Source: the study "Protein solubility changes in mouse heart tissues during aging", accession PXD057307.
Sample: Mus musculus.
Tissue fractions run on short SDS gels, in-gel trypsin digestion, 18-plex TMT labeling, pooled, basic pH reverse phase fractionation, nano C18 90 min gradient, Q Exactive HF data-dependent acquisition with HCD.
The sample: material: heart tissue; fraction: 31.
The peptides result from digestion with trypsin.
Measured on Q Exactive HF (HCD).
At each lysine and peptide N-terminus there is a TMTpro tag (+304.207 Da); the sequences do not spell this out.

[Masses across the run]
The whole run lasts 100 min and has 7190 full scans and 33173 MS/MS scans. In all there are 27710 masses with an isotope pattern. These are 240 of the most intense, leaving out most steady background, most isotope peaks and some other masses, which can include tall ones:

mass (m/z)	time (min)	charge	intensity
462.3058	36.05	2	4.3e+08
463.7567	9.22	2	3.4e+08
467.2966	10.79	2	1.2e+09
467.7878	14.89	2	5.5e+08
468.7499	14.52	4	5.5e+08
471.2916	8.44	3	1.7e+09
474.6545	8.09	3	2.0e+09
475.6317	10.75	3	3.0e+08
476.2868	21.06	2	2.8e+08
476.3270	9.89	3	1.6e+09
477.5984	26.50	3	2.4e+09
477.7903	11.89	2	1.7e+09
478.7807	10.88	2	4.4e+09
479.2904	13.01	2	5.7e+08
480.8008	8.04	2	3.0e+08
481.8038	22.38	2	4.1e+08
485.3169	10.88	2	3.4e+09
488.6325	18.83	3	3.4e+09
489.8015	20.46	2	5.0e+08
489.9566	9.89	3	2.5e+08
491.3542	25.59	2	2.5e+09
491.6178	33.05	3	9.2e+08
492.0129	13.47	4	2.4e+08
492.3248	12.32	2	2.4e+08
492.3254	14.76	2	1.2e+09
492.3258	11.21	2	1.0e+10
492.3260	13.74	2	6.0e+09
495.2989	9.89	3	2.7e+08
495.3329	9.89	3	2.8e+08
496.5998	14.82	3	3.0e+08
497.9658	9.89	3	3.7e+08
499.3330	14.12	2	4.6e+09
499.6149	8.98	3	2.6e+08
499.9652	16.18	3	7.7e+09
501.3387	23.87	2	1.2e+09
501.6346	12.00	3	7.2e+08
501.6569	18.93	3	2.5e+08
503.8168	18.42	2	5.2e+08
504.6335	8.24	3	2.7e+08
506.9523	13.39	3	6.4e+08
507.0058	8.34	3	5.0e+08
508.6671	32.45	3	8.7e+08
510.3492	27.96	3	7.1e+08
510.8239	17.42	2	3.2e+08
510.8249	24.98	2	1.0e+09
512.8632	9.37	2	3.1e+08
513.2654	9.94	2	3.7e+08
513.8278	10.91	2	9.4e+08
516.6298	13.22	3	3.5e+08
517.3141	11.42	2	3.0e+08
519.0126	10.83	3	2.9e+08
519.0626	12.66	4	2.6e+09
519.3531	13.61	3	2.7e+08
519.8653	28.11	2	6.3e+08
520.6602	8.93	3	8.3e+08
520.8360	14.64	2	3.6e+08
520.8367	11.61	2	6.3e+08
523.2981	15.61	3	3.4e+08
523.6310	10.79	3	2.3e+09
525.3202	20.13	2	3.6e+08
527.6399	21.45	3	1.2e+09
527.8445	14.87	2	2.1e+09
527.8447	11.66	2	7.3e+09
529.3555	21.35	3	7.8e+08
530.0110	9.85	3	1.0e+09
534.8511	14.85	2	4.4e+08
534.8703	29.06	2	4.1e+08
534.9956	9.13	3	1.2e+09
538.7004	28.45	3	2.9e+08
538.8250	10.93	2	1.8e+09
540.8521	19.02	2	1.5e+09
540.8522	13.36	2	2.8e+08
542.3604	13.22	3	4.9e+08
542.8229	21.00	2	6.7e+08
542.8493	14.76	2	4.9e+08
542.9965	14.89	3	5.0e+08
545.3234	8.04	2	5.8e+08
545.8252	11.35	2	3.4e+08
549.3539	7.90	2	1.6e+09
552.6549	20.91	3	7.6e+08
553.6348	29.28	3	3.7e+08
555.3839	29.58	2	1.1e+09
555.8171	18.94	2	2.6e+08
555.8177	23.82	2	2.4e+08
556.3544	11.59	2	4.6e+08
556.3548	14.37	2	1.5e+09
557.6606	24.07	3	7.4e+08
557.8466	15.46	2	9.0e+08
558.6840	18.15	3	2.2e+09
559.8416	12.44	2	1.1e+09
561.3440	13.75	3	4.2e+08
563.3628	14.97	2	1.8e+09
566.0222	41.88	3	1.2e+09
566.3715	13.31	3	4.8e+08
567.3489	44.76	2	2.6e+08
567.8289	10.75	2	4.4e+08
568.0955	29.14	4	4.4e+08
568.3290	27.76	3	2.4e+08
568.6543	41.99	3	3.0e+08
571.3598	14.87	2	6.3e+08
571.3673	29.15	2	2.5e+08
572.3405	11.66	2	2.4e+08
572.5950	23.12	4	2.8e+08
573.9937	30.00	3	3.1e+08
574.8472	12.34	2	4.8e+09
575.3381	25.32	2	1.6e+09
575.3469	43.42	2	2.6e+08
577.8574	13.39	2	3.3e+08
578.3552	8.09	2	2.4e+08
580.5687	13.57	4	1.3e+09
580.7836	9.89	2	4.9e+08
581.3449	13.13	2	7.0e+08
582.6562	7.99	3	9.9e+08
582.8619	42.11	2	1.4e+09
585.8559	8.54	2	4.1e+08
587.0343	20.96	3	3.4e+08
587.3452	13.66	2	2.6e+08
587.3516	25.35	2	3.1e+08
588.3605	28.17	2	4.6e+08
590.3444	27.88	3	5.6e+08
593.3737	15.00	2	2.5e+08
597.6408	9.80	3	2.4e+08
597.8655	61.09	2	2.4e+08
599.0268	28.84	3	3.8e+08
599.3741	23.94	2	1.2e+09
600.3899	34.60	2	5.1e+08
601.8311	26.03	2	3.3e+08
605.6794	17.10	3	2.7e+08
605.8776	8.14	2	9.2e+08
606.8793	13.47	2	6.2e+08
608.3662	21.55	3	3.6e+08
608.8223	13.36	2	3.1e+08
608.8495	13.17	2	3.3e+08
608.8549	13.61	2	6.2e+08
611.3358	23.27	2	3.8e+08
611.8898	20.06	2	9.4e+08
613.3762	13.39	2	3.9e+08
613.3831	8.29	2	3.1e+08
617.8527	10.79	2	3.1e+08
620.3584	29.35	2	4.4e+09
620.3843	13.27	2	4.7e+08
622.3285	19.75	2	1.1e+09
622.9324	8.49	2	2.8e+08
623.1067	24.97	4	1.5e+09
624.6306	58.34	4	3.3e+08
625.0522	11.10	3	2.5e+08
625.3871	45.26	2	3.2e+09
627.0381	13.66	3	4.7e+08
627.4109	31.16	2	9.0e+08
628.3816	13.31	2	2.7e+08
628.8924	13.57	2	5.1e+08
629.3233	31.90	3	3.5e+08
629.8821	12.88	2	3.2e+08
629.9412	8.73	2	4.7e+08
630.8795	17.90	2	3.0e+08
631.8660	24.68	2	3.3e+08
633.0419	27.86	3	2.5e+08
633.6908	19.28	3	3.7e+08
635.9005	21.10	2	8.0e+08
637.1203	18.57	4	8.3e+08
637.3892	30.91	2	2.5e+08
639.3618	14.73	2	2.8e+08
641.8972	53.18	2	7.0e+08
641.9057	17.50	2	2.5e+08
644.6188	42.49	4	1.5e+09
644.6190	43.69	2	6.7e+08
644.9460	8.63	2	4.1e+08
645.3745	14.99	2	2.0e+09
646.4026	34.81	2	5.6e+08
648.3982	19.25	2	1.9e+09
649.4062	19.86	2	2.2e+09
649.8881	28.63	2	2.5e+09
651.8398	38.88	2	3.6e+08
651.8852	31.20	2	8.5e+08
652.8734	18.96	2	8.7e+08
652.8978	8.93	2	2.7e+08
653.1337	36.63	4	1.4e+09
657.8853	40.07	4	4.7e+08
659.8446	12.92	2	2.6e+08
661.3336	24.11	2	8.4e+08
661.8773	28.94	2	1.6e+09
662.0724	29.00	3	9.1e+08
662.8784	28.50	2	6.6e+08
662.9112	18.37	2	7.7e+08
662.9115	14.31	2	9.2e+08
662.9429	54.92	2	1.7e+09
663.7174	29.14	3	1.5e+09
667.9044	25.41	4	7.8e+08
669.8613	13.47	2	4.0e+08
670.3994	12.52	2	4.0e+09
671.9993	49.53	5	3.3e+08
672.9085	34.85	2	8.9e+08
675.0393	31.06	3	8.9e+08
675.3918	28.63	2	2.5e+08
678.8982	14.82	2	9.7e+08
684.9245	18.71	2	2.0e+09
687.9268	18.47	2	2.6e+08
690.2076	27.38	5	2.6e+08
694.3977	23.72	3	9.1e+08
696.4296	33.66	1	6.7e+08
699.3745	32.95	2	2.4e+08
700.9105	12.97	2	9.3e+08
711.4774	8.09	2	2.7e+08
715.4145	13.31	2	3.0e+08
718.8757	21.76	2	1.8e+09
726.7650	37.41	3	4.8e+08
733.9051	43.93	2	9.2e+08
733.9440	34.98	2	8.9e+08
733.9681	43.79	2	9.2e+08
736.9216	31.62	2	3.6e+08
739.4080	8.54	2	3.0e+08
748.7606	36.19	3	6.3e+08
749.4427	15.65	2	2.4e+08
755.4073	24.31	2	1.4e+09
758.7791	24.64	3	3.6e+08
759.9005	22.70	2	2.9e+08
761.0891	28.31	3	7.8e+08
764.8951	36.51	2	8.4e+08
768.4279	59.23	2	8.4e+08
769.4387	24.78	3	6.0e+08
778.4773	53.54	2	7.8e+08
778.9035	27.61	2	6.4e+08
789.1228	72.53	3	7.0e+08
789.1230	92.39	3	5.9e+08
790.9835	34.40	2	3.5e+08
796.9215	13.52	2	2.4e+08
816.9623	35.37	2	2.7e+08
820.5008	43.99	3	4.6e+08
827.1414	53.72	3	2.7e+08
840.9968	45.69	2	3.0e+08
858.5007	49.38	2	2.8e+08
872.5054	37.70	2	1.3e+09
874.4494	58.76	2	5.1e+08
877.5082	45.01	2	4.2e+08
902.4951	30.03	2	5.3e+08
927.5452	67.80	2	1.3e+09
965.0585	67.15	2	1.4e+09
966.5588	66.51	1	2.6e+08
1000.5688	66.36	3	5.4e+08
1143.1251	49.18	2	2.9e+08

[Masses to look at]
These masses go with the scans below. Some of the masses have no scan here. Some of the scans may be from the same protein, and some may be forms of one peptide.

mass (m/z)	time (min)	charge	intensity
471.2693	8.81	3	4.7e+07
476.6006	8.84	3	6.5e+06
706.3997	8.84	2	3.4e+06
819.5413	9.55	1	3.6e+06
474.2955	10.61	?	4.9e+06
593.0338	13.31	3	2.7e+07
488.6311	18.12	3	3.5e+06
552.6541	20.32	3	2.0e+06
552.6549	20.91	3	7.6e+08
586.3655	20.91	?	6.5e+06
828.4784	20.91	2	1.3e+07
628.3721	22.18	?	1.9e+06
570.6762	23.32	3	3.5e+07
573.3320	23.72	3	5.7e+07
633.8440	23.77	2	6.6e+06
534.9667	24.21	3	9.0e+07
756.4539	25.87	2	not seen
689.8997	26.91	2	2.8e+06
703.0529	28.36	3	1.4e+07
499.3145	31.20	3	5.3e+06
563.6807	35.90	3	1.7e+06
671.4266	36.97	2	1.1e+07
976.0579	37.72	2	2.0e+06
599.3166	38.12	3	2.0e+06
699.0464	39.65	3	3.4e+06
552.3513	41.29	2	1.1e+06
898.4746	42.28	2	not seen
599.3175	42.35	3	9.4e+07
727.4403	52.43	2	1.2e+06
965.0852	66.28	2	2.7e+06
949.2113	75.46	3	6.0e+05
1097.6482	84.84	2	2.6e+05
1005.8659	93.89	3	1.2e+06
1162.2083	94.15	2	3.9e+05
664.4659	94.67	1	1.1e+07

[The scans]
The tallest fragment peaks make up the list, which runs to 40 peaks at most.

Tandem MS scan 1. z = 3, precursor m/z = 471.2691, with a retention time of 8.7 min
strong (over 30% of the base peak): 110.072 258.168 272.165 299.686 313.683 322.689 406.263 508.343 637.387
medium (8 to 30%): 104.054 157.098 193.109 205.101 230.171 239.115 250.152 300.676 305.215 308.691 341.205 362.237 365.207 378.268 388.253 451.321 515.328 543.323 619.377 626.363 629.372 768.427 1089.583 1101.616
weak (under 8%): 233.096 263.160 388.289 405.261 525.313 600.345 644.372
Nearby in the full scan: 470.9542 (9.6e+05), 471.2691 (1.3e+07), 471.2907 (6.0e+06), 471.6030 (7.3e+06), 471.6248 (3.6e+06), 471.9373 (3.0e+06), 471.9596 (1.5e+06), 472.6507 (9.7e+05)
Best match: THTMEGK
Match confidence: 99%
Runners-up: none
Assignments: [(451.321, "y1"), (508.343, "y2"), (637.387, "y3"), (768.427, "y4"), (406.263, "b1"), (543.323, "b2"), (272.165, "b2^2"), (644.372, "b3"), (322.689, "b3^2"), (619.377, "y3-H2O"), (525.313, "b2-H2O"), (263.160, "b2-H2O^2"), (626.363, "b3-H2O"), (313.683, "b3-H2O^2"), (378.268, "a1"), (515.328, "a2"), (205.101, "int TM-CO"), (233.096, "int TM"), (239.115, "int HT"), (104.054, "imm M"), (110.072, "imm H"), (305.215, "tag ion")]

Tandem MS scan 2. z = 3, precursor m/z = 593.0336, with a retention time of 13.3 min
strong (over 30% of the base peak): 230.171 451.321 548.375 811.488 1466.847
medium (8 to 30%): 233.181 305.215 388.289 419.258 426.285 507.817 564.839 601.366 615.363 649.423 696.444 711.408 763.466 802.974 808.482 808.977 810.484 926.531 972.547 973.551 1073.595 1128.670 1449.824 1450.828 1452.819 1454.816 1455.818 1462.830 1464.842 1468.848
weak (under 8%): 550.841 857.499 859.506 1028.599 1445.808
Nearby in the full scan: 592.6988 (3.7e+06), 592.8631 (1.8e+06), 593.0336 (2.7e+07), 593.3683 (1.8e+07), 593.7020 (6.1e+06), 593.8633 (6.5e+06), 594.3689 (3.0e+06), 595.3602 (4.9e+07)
Best match: NKYNTPK
Match confidence: 99%
Runners-up: none
Assignments: [(451.321, "y1"), (548.375, "y2"), (649.423, "y3"), (763.466, "y4"), (926.531, "y5"), (419.258, "b1"), (426.285, "b2^2"), (507.817, "b3^2"), (1128.670, "b4"), (564.839, "b4^2"), (615.363, "b5^2"), (305.215, "tag ion")]

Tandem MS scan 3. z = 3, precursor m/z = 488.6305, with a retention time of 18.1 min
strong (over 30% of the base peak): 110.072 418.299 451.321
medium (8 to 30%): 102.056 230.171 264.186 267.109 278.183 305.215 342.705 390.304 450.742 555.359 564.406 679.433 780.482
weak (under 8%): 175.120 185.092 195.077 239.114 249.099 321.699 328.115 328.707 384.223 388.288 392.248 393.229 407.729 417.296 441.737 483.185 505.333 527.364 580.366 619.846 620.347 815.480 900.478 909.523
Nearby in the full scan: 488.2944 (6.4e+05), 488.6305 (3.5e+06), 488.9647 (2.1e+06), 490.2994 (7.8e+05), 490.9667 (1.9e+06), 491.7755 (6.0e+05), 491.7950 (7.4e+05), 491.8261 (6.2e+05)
Best match: HLEESIK
Match confidence: 40%
Runners-up: none of these (prob. 60%)
Assignments: [(451.321, "y1"), (564.406, "y2"), (780.482, "y4"), (909.523, "y5"), (555.359, "b2"), (278.183, "b2^2"), (342.705, "b3^2"), (900.478, "b5"), (450.742, "b5^2"), (441.737, "b5-H2O^2"), (527.364, "a2"), (102.056, "imm E"), (110.072, "imm H"), (305.215, "tag ion")]

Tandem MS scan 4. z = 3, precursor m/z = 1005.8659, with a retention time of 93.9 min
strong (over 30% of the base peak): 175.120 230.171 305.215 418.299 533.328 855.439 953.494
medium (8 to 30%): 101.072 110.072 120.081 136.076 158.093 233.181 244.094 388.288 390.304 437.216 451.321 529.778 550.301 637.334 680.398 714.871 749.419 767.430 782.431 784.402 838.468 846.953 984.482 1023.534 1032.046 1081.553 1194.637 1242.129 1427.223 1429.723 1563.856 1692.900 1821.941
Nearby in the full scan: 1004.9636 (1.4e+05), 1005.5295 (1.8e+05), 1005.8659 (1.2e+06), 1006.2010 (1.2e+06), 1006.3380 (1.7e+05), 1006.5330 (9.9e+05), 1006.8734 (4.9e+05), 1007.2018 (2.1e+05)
Best match: IDFSADQIEEFKEAFSLFDR
Match confidence: 99%
Runners-up: none
Assignments: [(175.120, "y1"), (437.216, "y3"), (550.301, "y4"), (637.334, "y5"), (784.402, "y6"), (855.439, "y7"), (984.482, "y8"), (1563.856, "y10"), (782.431, "y10^2"), (1692.900, "y11"), (846.953, "y11^2"), (1821.941, "y12"), (1032.046, "y14^2"), (1242.129, "y18^2"), (418.299, "b1"), (533.328, "b2"), (680.398, "b3"), (767.430, "b4"), (838.468, "b5"), (953.494, "b6"), (1081.553, "b7"), (1194.637, "b8"), (158.093, "y1-NH3"), (1023.534, "y14-NH3^2"), (749.419, "b4-H2O"), (390.304, "a1"), (244.094, "int DQ"), (101.072, "imm Q"), (120.081, "imm F"), (305.215, "tag ion")]

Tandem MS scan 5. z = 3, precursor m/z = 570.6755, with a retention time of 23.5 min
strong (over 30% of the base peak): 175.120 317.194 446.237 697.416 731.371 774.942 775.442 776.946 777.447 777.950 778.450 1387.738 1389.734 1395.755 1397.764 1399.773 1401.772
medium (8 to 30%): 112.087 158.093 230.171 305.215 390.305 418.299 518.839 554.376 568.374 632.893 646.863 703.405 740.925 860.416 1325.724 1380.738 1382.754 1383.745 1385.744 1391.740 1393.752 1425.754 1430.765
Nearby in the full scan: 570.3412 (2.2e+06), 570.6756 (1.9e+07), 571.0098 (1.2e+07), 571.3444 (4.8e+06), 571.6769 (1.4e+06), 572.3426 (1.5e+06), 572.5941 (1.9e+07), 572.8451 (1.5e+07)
Best match: IKEGVEEAAR
Match confidence: 99%
Runners-up: none
Assignments: [(175.120, "y1"), (317.194, "y3"), (446.237, "y4"), (731.371, "y7"), (860.416, "y8"), (646.863, "y9^2"), (418.299, "b1"), (518.839, "b4^2"), (568.374, "b5^2"), (632.893, "b6^2"), (697.416, "b7^2"), (158.093, "y1-NH3"), (390.305, "a1"), (112.087, "imm R-NH3"), (305.215, "tag ion")]

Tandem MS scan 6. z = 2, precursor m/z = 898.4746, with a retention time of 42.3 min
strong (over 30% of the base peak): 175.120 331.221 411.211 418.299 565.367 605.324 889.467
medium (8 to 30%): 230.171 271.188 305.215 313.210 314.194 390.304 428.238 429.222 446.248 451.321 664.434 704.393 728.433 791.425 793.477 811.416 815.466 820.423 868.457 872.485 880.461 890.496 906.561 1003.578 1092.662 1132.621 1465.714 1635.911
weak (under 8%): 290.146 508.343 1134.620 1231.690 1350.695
Best match: LFYSTFATDDRR
Match confidence: 99%
Runners-up: none
Assignments: [(175.120, "y1"), (331.221, "y2"), (446.248, "y3"), (418.299, "b1"), (565.367, "b2"), (728.433, "b3"), (815.466, "b4"), (1134.620, "b7"), (1350.695, "b9"), (1465.714, "b10"), (811.416, "b11^2"), (313.210, "y2-H2O"), (314.194, "y2-NH3"), (428.238, "y3-H2O"), (429.222, "y3-NH3"), (390.304, "a1"), (889.467, "precursor-H2O^2"), (305.215, "tag ion")]

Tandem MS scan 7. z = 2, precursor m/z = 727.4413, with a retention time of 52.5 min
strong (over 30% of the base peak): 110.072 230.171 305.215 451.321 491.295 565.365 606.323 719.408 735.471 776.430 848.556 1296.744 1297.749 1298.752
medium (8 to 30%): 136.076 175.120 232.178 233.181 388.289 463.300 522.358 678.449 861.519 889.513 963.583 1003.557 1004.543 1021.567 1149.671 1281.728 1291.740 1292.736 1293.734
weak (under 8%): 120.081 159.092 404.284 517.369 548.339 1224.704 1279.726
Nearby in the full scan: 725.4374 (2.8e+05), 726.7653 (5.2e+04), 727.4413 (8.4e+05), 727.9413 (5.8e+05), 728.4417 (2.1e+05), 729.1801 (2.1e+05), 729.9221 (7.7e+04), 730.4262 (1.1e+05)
Best match: WDLGLNK
Match confidence: 99%
Runners-up: none
Assignments: [(451.321, "y1"), (565.365, "y2"), (678.449, "y3"), (735.471, "y4"), (848.556, "y5"), (963.583, "y6"), (491.295, "b1"), (606.323, "b2"), (719.408, "b3"), (776.430, "b4"), (889.513, "b5"), (1003.557, "b6"), (548.339, "y2-NH3"), (463.300, "a1"), (861.519, "a5"), (159.092, "imm W"), (305.215, "tag ion")]

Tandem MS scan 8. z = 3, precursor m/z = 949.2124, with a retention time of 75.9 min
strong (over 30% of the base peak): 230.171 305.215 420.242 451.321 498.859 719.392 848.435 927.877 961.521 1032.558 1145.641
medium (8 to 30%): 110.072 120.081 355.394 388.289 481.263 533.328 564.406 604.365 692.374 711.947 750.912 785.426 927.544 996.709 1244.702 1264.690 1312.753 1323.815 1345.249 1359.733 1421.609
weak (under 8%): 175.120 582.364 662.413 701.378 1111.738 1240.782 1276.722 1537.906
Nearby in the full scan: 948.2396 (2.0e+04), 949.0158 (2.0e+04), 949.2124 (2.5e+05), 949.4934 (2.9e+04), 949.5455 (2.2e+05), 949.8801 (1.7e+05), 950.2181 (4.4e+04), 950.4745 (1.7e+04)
Best match: DLADELALVDVM(ox)EDKLK
Match confidence: 99%
Runners-up: none
Assignments: [(451.321, "y1"), (564.406, "y2"), (996.709, "y3"), (498.859, "y3^2"), (1111.738, "y4"), (1240.782, "y5"), (420.242, "b1"), (533.328, "b2"), (604.365, "b3"), (719.392, "b4"), (848.435, "b5"), (961.521, "b6"), (1032.558, "b7"), (1145.641, "b8"), (1244.702, "b9"), (1359.733, "b10"), (1323.815, "y6-CH4SO"), (1537.906, "y8-CH4SO"), (701.378, "b4-H2O"), (927.877, "precursor-CH4SO^3"), (305.215, "tag ion")]

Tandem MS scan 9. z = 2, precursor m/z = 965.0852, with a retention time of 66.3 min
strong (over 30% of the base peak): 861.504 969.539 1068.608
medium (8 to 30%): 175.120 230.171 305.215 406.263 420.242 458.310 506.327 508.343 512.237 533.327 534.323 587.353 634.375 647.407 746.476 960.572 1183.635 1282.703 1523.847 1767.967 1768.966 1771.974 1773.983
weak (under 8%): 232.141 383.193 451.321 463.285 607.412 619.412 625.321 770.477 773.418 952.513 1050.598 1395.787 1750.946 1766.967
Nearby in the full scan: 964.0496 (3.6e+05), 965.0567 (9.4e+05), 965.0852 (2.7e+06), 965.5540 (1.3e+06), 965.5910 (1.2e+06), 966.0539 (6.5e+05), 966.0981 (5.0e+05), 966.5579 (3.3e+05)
Best match: DITPTLTLYVGK
Match confidence: 90%
Runners-up: none
Assignments: [(451.321, "y1"), (508.343, "y2"), (607.412, "y3"), (770.477, "y4"), (420.242, "b1"), (533.327, "b2"), (634.375, "b3"), (305.215, "tag ion")]
Probably mixed in: TGAIVDVPVGEELLGR, charge 2, m/z 965.06; its peaks: y1 175.120, y2 232.141, y4 458.310, b2 463.285, b3 534.323, y5 587.353, b4 647.407, b5 746.476, y7 773.418, b6 861.504, b7 960.572, y9 969.539, y10 1068.608, y11 1183.635, y12 1282.703, y13 1395.787, y15 1523.847

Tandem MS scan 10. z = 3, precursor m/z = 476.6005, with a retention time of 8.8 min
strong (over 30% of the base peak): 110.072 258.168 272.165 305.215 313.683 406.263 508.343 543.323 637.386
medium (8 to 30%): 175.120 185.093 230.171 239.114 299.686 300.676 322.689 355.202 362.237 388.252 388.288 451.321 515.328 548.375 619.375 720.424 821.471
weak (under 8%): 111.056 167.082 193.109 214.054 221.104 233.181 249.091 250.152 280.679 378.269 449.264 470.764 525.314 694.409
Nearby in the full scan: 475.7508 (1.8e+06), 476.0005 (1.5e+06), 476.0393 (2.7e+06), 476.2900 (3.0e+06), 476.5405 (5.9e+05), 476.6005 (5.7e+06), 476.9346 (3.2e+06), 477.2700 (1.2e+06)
Relative to scan 1, this peptide measures about 15.99 Da heavier. Recurring here: that scan's b1, b2, b2^2, b3^2, y1, y2 and y3.
Best match: THTM(ox)EGK
Match confidence: 99%
Runners-up: none
Assignments: [(451.321, "y1"), (508.343, "y2"), (637.386, "y3"), (406.263, "b1"), (543.323, "b2"), (272.165, "b2^2"), (322.689, "b3^2"), (619.375, "y3-H2O"), (720.424, "y4-CH4SO"), (821.471, "y5-CH4SO"), (525.314, "b2-H2O"), (313.683, "b3-H2O^2"), (378.269, "a1"), (515.328, "a2"), (221.104, "int HT-H2O"), (239.114, "int HT"), (249.091, "int TM(ox)"), (110.072, "imm H"), (305.215, "tag ion")]

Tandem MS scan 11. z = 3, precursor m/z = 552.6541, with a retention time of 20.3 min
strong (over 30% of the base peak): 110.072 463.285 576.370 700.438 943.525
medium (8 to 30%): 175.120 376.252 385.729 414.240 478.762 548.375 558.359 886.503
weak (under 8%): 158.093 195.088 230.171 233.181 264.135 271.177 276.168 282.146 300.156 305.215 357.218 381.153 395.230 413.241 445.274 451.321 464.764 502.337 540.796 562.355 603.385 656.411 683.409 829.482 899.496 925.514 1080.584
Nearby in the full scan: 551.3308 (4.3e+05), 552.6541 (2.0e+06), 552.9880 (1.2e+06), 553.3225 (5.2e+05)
Best match: ASLHGGEPTTIIR
Match confidence: 99%
Runners-up: none
Assignments: [(175.120, "y1"), (502.337, "y4"), (603.385, "y5"), (700.438, "y6"), (829.482, "y7"), (886.503, "y8"), (943.525, "y9"), (1080.584, "y10"), (540.796, "y10^2"), (376.252, "b1"), (463.285, "b2"), (576.370, "b3"), (357.218, "b4^2"), (385.729, "b5^2"), (414.240, "b6^2"), (478.762, "b7^2"), (158.093, "y1-NH3"), (271.177, "y2-NH3"), (683.409, "y6-NH3"), (925.514, "y9-H2O"), (445.274, "b2-H2O"), (558.359, "b3-H2O"), (548.375, "a3"), (195.088, "int HG"), (282.146, "int PTT-H2O"), (300.156, "int PTT"), (381.153, "int HGGE"), (413.241, "int PTTI"), (110.072, "imm H"), (305.215, "tag ion")]

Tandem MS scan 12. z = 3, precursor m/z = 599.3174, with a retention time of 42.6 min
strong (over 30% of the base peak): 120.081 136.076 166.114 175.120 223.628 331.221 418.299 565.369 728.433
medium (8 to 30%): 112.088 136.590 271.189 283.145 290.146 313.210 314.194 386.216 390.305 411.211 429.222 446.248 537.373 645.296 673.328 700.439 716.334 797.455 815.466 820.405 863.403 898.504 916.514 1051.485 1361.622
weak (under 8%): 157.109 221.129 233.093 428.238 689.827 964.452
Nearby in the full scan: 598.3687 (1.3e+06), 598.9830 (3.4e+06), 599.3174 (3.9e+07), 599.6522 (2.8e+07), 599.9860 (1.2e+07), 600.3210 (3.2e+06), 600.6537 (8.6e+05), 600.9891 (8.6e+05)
Same neutral mass as scan 6, in a different charge state and at about the same time. Shared peaks include that scan's b1, b2, b3, b4, y1, y2 and y3.
Best match: LFYSTFATDDRR
Match confidence: 99%
Runners-up: none
Assignments: [(175.120, "y1"), (331.221, "y2"), (166.114, "y2^2"), (446.248, "y3"), (223.628, "y3^2"), (689.827, "y11^2"), (418.299, "b1"), (565.369, "b2"), (728.433, "b3"), (815.466, "b4"), (916.514, "b5"), (157.109, "y1-H2O"), (313.210, "y2-H2O"), (314.194, "y2-NH3"), (428.238, "y3-H2O"), (429.222, "y3-NH3"), (645.296, "y5-NH3"), (716.334, "y6-NH3"), (863.403, "y7-NH3"), (964.452, "y8-NH3"), (1051.485, "y9-NH3"), (1361.622, "y11-NH3"), (797.455, "b4-H2O"), (898.504, "b5-H2O"), (390.305, "a1"), (537.373, "a2"), (700.439, "a3"), (112.088, "imm R-NH3"), (120.081, "imm F"), (136.076, "imm Y")]

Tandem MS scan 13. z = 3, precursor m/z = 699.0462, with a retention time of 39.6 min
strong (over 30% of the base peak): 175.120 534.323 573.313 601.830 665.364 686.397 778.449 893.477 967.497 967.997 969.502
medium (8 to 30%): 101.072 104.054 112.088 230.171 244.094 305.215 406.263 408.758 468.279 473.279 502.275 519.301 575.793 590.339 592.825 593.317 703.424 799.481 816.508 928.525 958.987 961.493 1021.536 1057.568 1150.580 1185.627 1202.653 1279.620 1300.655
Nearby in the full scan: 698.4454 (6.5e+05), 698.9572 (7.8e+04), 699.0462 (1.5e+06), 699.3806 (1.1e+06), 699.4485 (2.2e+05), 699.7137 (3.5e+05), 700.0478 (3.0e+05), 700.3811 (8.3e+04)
Best match: TQMLDQEELLASTRR
Match confidence: 99%
Runners-up: none
Assignments: [(175.120, "y1"), (519.301, "y4"), (590.339, "y5"), (703.424, "y6"), (816.508, "y7"), (408.758, "y7^2"), (473.279, "y8^2"), (1202.653, "y10"), (601.830, "y10^2"), (406.263, "b1"), (534.323, "b2"), (665.364, "b3"), (778.449, "b4"), (893.477, "b5"), (1021.536, "b6"), (1150.580, "b7"), (1279.620, "b8"), (502.275, "y4-NH3"), (573.313, "y5-NH3"), (686.397, "y6-NH3"), (799.481, "y7-NH3"), (928.525, "y8-NH3"), (1057.568, "y9-NH3"), (1185.627, "y10-NH3"), (592.825, "y10-H2O^2"), (593.317, "y10-NH3^2"), (1300.655, "y11-NH3"), (244.094, "int DQ"), (101.072, "imm Q"), (104.054, "imm M"), (112.088, "imm R-NH3"), (305.215, "tag ion")]

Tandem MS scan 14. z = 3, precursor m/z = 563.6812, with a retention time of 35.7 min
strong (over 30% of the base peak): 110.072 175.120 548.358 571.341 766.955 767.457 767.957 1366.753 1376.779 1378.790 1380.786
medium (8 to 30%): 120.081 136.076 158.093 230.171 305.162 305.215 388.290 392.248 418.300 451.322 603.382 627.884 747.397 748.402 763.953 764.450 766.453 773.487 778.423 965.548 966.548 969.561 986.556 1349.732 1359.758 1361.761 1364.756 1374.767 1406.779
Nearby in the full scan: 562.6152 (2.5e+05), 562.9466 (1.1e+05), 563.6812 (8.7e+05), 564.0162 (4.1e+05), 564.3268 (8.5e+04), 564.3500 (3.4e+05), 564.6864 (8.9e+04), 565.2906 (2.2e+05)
Best match: STTKDLLFR
Match confidence: 98%
Runners-up: none
Assignments: [(175.120, "y1"), (548.358, "y4"), (392.248, "b1"), (571.341, "b5^2"), (627.884, "b6^2"), (158.093, "y1-NH3"), (305.162, "y2-NH3"), (120.081, "imm F"), (305.215, "tag ion")]

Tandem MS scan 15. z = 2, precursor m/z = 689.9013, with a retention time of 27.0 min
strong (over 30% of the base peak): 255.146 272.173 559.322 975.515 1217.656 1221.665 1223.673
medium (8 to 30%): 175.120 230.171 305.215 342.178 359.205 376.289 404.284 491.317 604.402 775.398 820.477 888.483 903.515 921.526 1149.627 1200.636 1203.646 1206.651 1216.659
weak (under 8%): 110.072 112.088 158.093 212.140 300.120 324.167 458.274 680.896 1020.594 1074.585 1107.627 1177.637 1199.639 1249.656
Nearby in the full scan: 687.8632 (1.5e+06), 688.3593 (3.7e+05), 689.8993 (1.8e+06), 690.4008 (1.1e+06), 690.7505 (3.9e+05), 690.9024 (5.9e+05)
Best match: VSISETVSPR
Match confidence: 99%
Runners-up: none
Assignments: [(175.120, "y1"), (272.173, "y2"), (359.205, "y3"), (458.274, "y4"), (559.322, "y5"), (775.398, "y7"), (888.483, "y8"), (975.515, "y9"), (404.284, "b1"), (491.317, "b2"), (604.402, "b3"), (820.477, "b5"), (921.526, "b6"), (1020.594, "b7"), (1107.627, "b8"), (158.093, "y1-NH3"), (255.146, "y2-NH3"), (342.178, "y3-NH3"), (903.515, "b6-H2O"), (376.289, "a1"), (680.896, "precursor-H2O^2"), (112.088, "imm R-NH3"), (305.215, "tag ion")]

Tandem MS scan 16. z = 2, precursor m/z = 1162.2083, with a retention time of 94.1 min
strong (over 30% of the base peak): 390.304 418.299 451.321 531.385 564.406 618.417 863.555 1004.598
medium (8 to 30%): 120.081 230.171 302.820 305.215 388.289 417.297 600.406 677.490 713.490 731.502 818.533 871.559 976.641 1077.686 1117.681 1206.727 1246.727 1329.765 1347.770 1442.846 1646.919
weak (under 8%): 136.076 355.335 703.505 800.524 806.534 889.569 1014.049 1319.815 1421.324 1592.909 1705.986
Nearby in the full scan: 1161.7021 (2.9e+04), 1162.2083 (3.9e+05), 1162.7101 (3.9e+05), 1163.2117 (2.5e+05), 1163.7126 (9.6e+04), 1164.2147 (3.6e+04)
Best match: ILSISADIETIGEILK
Match confidence: 99%
Runners-up: none
Assignments: [(451.321, "y1"), (564.406, "y2"), (677.490, "y3"), (806.534, "y4"), (863.555, "y5"), (976.641, "y6"), (1077.686, "y7"), (1206.727, "y8"), (1319.815, "y9"), (1592.909, "y12"), (1705.986, "y13"), (418.299, "b1"), (531.385, "b2"), (618.417, "b3"), (731.502, "b4"), (818.533, "b5"), (889.569, "b6"), (1004.598, "b7"), (1117.681, "b8"), (1246.727, "b9"), (1347.770, "b10"), (1646.919, "b13"), (600.406, "b3-H2O"), (713.490, "b4-H2O"), (800.524, "b5-H2O"), (871.559, "b6-H2O"), (1329.765, "b10-H2O"), (1442.846, "b11-H2O"), (390.304, "a1"), (703.505, "a4"), (305.215, "tag ion")]

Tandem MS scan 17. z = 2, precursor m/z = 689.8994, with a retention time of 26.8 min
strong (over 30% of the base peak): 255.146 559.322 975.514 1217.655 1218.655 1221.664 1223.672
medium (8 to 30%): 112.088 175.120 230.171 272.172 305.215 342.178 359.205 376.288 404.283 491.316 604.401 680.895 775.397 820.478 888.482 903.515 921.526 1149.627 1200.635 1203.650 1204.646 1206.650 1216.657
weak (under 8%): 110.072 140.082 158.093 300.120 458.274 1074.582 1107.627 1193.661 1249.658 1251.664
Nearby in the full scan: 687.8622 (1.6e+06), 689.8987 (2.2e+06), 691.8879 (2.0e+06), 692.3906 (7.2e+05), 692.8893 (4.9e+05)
Same precursor as scan 15 and at about the same time. Recurring here: that scan's y1, y2, y3, y4, y5, y7, y8 and y9.
Best match: VSISETVSPR
Match confidence: 99%
Runners-up: none
Assignments: [(175.120, "y1"), (272.172, "y2"), (359.205, "y3"), (458.274, "y4"), (559.322, "y5"), (775.397, "y7"), (888.482, "y8"), (975.514, "y9"), (404.283, "b1"), (491.316, "b2"), (604.401, "b3"), (820.478, "b5"), (921.526, "b6"), (1107.627, "b8"), (158.093, "y1-NH3"), (255.146, "y2-NH3"), (342.178, "y3-NH3"), (903.515, "b6-H2O"), (376.288, "a1"), (680.895, "precursor-H2O^2"), (112.088, "imm R-NH3"), (305.215, "tag ion")]

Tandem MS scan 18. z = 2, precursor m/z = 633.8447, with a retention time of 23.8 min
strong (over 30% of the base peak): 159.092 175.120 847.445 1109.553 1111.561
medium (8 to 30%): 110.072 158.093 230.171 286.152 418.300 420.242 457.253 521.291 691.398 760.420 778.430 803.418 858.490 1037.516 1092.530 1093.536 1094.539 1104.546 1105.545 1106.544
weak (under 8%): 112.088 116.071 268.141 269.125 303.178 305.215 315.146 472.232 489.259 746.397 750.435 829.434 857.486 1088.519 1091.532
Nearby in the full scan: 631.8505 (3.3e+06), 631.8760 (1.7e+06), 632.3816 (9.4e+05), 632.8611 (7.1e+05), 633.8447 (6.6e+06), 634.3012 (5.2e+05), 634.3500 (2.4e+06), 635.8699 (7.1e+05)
Best match: DTLGSWQR
Match confidence: 99%
Runners-up: none
Assignments: [(175.120, "y1"), (303.178, "y2"), (489.259, "y3"), (746.397, "y6"), (847.445, "y7"), (420.242, "b1"), (521.291, "b2"), (691.398, "b4"), (778.430, "b5"), (158.093, "y1-NH3"), (286.152, "y2-NH3"), (472.232, "y3-NH3"), (829.434, "y7-H2O"), (760.420, "b5-H2O"), (750.435, "a5"), (315.146, "int WQ"), (112.088, "imm R-NH3"), (159.092, "imm W"), (305.215, "tag ion")]

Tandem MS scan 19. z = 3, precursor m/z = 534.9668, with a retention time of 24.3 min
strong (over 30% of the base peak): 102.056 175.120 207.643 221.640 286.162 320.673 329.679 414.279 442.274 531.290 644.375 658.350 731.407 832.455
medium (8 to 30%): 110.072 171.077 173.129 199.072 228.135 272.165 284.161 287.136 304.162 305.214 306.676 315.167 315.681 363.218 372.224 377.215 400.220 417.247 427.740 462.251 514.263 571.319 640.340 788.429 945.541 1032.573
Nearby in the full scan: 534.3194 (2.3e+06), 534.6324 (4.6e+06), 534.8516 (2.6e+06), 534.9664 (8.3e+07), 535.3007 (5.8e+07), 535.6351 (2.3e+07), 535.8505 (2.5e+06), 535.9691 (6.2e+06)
Best match: HESLTSLNLER
Match confidence: 99%
Runners-up: none
Assignments: [(175.120, "y1"), (304.162, "y2"), (417.247, "y3"), (531.290, "y4"), (644.375, "y5"), (731.407, "y6"), (832.455, "y7"), (945.541, "y8"), (1032.573, "y9"), (442.274, "b1"), (221.640, "b1^2"), (571.319, "b2"), (286.162, "b2^2"), (658.350, "b3"), (329.679, "b3^2"), (287.136, "y2-NH3"), (400.220, "y3-NH3"), (514.263, "y4-NH3"), (640.340, "b3-H2O"), (320.673, "b3-H2O^2"), (377.215, "b4-H2O^2"), (427.740, "b5-H2O^2"), (414.279, "a1"), (228.135, "int LN"), (315.167, "int SLN"), (102.056, "imm E"), (110.072, "imm H"), (305.214, "tag ion")]

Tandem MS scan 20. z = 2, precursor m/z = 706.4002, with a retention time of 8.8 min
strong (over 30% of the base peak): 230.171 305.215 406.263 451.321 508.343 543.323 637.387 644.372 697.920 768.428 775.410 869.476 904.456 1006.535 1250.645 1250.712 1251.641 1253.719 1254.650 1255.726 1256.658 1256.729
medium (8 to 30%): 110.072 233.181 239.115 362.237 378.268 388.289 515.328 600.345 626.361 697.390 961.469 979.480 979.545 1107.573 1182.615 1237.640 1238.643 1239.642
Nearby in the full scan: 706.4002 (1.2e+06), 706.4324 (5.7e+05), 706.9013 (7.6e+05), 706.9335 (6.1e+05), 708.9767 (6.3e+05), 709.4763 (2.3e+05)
The same neutral mass as scan 1, at another charge and at about the same time. Shared peaks include that scan's b1, b2, b3, y1, y2, y3 and y4.
Best match: THTMEGK
Match confidence: 99%
Runners-up: none
Assignments: [(451.321, "y1"), (508.343, "y2"), (637.387, "y3"), (768.428, "y4"), (869.476, "y5"), (1006.535, "y6"), (406.263, "b1"), (543.323, "b2"), (644.372, "b3"), (775.410, "b4"), (904.456, "b5"), (961.469, "b6"), (626.361, "b3-H2O"), (378.268, "a1"), (515.328, "a2"), (697.390, "precursor-H2O^2"), (239.115, "int HT"), (110.072, "imm H"), (305.215, "tag ion")]

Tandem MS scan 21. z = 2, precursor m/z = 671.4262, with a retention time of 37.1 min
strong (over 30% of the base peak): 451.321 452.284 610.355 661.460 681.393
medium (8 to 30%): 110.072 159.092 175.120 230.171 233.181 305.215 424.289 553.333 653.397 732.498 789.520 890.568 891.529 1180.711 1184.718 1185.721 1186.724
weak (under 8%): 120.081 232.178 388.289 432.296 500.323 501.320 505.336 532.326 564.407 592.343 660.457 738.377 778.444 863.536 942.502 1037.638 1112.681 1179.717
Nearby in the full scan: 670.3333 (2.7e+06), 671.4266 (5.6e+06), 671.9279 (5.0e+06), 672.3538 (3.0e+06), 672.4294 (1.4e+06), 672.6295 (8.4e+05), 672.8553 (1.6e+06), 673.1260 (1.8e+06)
Best match: FTGAPLK
Match confidence: 99%
Runners-up: none
Assignments: [(451.321, "y1"), (564.407, "y2"), (661.460, "y3"), (732.498, "y4"), (789.520, "y5"), (890.568, "y6"), (452.284, "b1"), (553.333, "b2"), (610.355, "b3"), (681.393, "b4"), (778.444, "b5"), (891.529, "b6"), (592.343, "b3-H2O"), (424.289, "a1"), (653.397, "a4"), (863.536, "a6"), (120.081, "imm F"), (305.215, "tag ion")]

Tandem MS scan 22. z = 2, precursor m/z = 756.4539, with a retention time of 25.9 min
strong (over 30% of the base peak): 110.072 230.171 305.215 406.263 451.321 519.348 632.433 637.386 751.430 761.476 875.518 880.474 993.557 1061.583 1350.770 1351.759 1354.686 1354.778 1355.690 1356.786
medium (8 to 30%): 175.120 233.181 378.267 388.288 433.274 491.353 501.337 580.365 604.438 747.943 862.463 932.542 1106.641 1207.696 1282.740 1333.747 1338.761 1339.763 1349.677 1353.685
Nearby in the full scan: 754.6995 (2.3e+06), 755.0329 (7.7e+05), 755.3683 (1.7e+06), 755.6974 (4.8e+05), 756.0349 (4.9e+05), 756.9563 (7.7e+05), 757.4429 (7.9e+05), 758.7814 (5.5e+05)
Best match: TLIENGEK
Match confidence: 99%
Runners-up: none
Assignments: [(451.321, "y1"), (580.365, "y2"), (637.386, "y3"), (751.430, "y4"), (880.474, "y5"), (993.557, "y6"), (1106.641, "y7"), (406.263, "b1"), (519.348, "b2"), (632.433, "b3"), (761.476, "b4"), (875.518, "b5"), (932.542, "b6"), (1061.583, "b7"), (862.463, "y5-H2O"), (501.337, "b2-H2O"), (378.267, "a1"), (491.353, "a2"), (604.438, "a3"), (747.943, "precursor-NH3^2"), (305.215, "tag ion")]

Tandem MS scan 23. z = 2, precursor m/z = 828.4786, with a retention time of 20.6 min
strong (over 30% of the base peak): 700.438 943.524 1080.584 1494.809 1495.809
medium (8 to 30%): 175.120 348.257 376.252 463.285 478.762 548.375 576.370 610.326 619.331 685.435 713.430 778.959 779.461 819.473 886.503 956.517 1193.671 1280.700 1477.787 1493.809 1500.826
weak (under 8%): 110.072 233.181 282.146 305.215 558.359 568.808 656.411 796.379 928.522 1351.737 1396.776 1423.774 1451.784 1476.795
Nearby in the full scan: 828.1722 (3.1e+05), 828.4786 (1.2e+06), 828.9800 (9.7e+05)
The same neutral mass as scan 11, in a different charge state and at about the same time. Recurring here: that scan's b2, b3, b7^2, y1, y6, y8, y9 and y10.
Best match: ASLHGGEPTTIIR
Match confidence: 99%
Runners-up: none
Assignments: [(175.120, "y1"), (700.438, "y6"), (886.503, "y8"), (943.524, "y9"), (1080.584, "y10"), (1193.671, "y11"), (1280.700, "y12"), (376.252, "b1"), (463.285, "b2"), (576.370, "b3"), (713.430, "b4"), (956.517, "b7"), (478.762, "b7^2"), (558.359, "b3-H2O"), (568.808, "b9-H2O^2"), (619.331, "b10-H2O^2"), (348.257, "a1"), (548.375, "a3"), (685.435, "a4"), (928.522, "a7"), (819.473, "precursor-H2O^2"), (110.072, "imm H"), (305.215, "tag ion")]

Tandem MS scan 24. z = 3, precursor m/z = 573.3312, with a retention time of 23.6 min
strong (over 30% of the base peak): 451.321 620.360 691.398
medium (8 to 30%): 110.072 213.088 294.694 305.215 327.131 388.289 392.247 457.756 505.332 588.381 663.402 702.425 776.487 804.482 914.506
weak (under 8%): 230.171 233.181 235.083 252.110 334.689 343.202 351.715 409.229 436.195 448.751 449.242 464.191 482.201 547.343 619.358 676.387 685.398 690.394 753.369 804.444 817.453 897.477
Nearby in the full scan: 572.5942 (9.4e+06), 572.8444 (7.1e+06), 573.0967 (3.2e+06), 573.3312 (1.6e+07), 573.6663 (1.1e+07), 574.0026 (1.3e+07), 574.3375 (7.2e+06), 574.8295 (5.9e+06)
Best match: SLDAIPDNHK
Match confidence: 99%
Runners-up: none
Assignments: [(451.321, "y1"), (588.381, "y2"), (294.694, "y2^2"), (702.425, "y3"), (351.715, "y3^2"), (817.453, "y4"), (409.229, "y4^2"), (914.506, "y5"), (457.756, "y5^2"), (392.247, "b1"), (505.332, "b2"), (620.360, "b3"), (691.398, "b4"), (804.482, "b5"), (685.398, "y3-NH3"), (343.202, "y3-NH3^2"), (897.477, "y5-NH3"), (448.751, "y5-H2O^2"), (449.242, "y5-NH3^2"), (663.402, "a4"), (776.487, "a5"), (213.088, "int PD"), (252.110, "int NH"), (327.131, "int PDN"), (464.191, "int PDNH"), (110.072, "imm H"), (305.215, "tag ion")]

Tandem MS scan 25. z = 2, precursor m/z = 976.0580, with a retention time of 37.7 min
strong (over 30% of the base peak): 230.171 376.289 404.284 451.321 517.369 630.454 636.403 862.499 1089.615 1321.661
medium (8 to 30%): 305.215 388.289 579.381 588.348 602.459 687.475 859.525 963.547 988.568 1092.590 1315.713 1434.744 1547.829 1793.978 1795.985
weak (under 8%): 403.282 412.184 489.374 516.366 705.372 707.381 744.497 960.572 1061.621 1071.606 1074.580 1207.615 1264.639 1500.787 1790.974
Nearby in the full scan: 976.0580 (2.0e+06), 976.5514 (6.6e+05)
Best match: VLIGGDETPEGQK
Match confidence: 99%
Runners-up: none
Assignments: [(451.321, "y1"), (579.381, "y2"), (636.403, "y3"), (862.499, "y5"), (963.547, "y6"), (1092.590, "y7"), (1207.615, "y8"), (1264.639, "y9"), (1321.661, "y10"), (1434.744, "y11"), (1547.829, "y12"), (404.284, "b1"), (517.369, "b2"), (630.454, "b3"), (687.475, "b4"), (744.497, "b5"), (859.525, "b6"), (988.568, "b7"), (1089.615, "b8"), (1315.713, "b10"), (1500.787, "b12"), (1074.580, "y7-H2O"), (1071.606, "b8-H2O"), (376.289, "a1"), (489.374, "a2"), (602.459, "a3"), (960.572, "a7"), (1061.621, "a8"), (412.184, "int PEGQ"), (305.215, "tag ion")]

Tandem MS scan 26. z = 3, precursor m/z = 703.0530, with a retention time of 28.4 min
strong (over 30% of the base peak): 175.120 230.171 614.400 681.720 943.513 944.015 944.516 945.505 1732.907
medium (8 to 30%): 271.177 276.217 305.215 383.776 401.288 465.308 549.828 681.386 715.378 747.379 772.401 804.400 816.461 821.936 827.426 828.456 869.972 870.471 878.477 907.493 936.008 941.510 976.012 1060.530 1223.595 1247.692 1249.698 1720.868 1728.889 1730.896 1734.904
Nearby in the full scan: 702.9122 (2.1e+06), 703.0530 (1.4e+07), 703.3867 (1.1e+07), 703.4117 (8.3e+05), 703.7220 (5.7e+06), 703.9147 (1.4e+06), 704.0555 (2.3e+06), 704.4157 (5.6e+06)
Best match: M(ox)KYDESDNVLIR
Match confidence: 99%
Runners-up: none
Assignments: [(175.120, "y1"), (401.288, "y3"), (614.400, "y5"), (816.461, "y7"), (945.505, "y8"), (1060.530, "y9"), (1223.595, "y10"), (828.456, "y11^2"), (747.379, "b7^2"), (804.400, "b8^2"), (271.177, "y2-NH3"), (681.720, "precursor-CH4SO^3"), (305.215, "tag ion")]

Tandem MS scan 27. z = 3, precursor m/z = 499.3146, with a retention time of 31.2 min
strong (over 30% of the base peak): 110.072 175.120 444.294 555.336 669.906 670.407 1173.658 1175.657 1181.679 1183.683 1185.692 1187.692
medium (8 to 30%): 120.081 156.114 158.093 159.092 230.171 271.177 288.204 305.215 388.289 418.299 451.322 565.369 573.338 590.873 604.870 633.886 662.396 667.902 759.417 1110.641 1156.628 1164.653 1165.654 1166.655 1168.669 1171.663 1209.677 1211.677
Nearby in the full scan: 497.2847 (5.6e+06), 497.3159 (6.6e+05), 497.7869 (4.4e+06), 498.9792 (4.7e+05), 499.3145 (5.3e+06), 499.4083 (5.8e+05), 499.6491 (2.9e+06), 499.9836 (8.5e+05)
Best match: KWEGVLR
Match confidence: 99%
Runners-up: none
Assignments: [(175.120, "y1"), (288.204, "y2"), (444.294, "y4"), (573.338, "y5"), (759.417, "y6"), (555.336, "b4^2"), (604.870, "b5^2"), (158.093, "y1-NH3"), (271.177, "y2-NH3"), (159.092, "imm W"), (305.215, "tag ion")]

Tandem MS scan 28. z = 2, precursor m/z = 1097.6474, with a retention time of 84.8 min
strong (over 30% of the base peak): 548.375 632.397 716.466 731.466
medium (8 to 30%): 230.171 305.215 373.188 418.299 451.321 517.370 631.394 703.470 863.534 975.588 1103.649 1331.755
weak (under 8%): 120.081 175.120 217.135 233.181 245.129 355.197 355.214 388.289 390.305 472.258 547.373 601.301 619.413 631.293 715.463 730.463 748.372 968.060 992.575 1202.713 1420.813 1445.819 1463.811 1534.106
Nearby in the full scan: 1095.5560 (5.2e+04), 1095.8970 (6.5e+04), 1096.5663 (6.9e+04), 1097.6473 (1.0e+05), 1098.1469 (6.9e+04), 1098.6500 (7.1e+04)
Best match: LVDVPFQVEFPAPK
Match confidence: 99%
Runners-up: none
Assignments: [(451.321, "y1"), (548.375, "y2"), (619.413, "y3"), (716.466, "y4"), (863.534, "y5"), (992.575, "y6"), (418.299, "b1"), (517.370, "b2"), (632.397, "b3"), (731.466, "b4"), (975.588, "b6"), (1103.649, "b7"), (1202.713, "b8"), (1331.755, "b9"), (1445.819, "y10-H2O"), (390.305, "a1"), (703.470, "a4"), (217.135, "int PF-CO"), (245.129, "int PF"), (373.188, "int PFQ"), (472.258, "int VPFQ"), (601.301, "int PFQVE"), (748.372, "int PFQVEF"), (120.081, "imm F"), (305.215, "tag ion")]

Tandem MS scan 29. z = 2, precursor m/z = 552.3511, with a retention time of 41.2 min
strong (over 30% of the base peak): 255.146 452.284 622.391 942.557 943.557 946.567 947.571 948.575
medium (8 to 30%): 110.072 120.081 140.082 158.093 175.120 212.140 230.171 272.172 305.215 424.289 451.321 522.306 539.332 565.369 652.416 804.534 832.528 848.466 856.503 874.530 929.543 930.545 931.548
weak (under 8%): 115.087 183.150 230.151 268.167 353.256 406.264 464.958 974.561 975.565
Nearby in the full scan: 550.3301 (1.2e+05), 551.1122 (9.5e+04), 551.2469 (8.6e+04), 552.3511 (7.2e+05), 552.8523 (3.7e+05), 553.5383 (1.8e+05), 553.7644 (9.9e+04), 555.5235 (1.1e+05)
Best match: FIGPLPR
Match confidence: 99%
Runners-up: none
Assignments: [(175.120, "y1"), (272.172, "y2"), (539.332, "y5"), (652.416, "y6"), (452.284, "b1"), (565.369, "b2"), (622.391, "b3"), (832.528, "b5"), (158.093, "y1-NH3"), (255.146, "y2-NH3"), (522.306, "y5-NH3"), (424.289, "a1"), (804.534, "a5"), (268.167, "int IGP"), (120.081, "imm F"), (305.215, "tag ion")]

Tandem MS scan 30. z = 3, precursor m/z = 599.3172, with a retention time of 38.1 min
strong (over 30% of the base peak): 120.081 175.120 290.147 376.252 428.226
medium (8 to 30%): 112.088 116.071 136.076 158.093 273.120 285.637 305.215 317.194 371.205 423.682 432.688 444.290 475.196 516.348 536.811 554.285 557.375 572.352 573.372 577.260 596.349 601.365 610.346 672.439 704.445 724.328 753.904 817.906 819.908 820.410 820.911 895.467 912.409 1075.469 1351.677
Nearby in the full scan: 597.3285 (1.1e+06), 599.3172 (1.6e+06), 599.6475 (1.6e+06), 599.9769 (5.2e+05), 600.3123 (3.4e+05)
Best match: RLFYSTFATDDR
Match confidence: 99%
Runners-up: none
Assignments: [(175.120, "y1"), (290.147, "y2"), (577.260, "y5"), (724.328, "y6"), (912.409, "y8"), (1075.469, "y9"), (536.811, "b6^2"), (610.346, "b7^2"), (753.904, "b10^2"), (158.093, "y1-NH3"), (273.120, "y2-NH3"), (557.375, "b2-NH3"), (704.445, "b3-NH3"), (112.088, "imm R-NH3"), (120.081, "imm F"), (136.076, "imm Y"), (305.215, "tag ion")]

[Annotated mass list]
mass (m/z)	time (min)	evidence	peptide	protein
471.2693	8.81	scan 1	THTMEGK	Kif5b (or a close relative)
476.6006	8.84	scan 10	THTM(ox)EGK	Kif5b (or a close relative)
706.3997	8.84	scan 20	THTMEGK	Kif5b (or a close relative)
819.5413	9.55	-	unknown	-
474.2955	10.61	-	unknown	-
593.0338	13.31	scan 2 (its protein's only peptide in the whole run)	NKYNTPK	Rpl5 (rests on one peptide)
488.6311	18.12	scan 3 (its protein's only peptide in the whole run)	HLEESIK (only a guess)	Cdk5rap2, if the peptide is right (rests on one peptide)
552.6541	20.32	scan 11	ASLHGGEPTTIIR	Nid1
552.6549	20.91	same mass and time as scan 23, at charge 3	ASLHGGEPTTIIR	Nid1
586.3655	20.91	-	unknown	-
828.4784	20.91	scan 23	ASLHGGEPTTIIR	Nid1
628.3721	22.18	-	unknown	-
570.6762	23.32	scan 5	IKEGVEEAAR	Timm44
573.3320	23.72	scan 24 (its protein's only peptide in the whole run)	SLDAIPDNHK	Capzb (rests on one peptide)
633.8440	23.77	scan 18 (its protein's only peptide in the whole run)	DTLGSWQR	Pnkp (rests on one peptide)
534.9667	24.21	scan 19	HESLTSLNLER	Fam162a
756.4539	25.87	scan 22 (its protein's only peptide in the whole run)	TLIENGEK	Nup62 (rests on one peptide)
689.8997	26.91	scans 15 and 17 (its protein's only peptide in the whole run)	VSISETVSPR	Parp9 (rests on one peptide)
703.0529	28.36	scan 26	M(ox)KYDESDNVLIR	Timm44
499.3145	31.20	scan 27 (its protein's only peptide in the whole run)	KWEGVLR	Klhl40 (rests on one peptide)
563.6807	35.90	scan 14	STTKDLLFR	Tf
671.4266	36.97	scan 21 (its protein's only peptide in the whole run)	FTGAPLK	Mtx1 (rests on one peptide)
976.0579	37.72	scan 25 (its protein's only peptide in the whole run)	VLIGGDETPEGQK	Ugdh (rests on one peptide)
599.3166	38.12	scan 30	RLFYSTFATDDR	Echs1
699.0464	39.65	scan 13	TQMLDQEELLASTRR	Kif5b
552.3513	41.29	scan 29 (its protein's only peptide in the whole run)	FIGPLPR	Usp47 (rests on one peptide)
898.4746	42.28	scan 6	LFYSTFATDDRR	Echs1
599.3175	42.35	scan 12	LFYSTFATDDRR	Echs1
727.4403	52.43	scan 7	WDLGLNK	Upf1
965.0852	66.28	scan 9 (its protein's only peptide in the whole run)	DITPTLTLYVGK	Hp (rests on one peptide)
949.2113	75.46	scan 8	DLADELALVDVM(ox)EDKLK	Ldha
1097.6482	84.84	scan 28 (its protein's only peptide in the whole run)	LVDVPFQVEFPAPK	Apbb1 (rests on one peptide)
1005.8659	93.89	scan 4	IDFSADQIEEFKEAFSLFDR	Myl4
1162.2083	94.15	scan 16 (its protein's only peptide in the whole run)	ILSISADIETIGEILK	Hnrnpk (rests on one peptide)
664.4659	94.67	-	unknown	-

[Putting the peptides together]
- Scans 1, 10, 13 and 20: 2 peptides of Kinesin-1 heavy chain (Kif5b, Q61768). These scans cover residues 92-98 and 451-465 of its 963 residues. 1 of the peptides could also come from a close relative.
- Scans 5 and 26: 2 peptides of Mitochondrial import inner membrane translocase subunit TIM44 (Timm44, O35857). These scans cover residues 145-154 and 263-274 of its 452 residues.
- Scans 6, 12 and 30: 2 peptides of Enoyl-CoA hydratase, mitochondrial (Echs1, Q8BH95). These scans cover residues 261-273 of its 290 residues.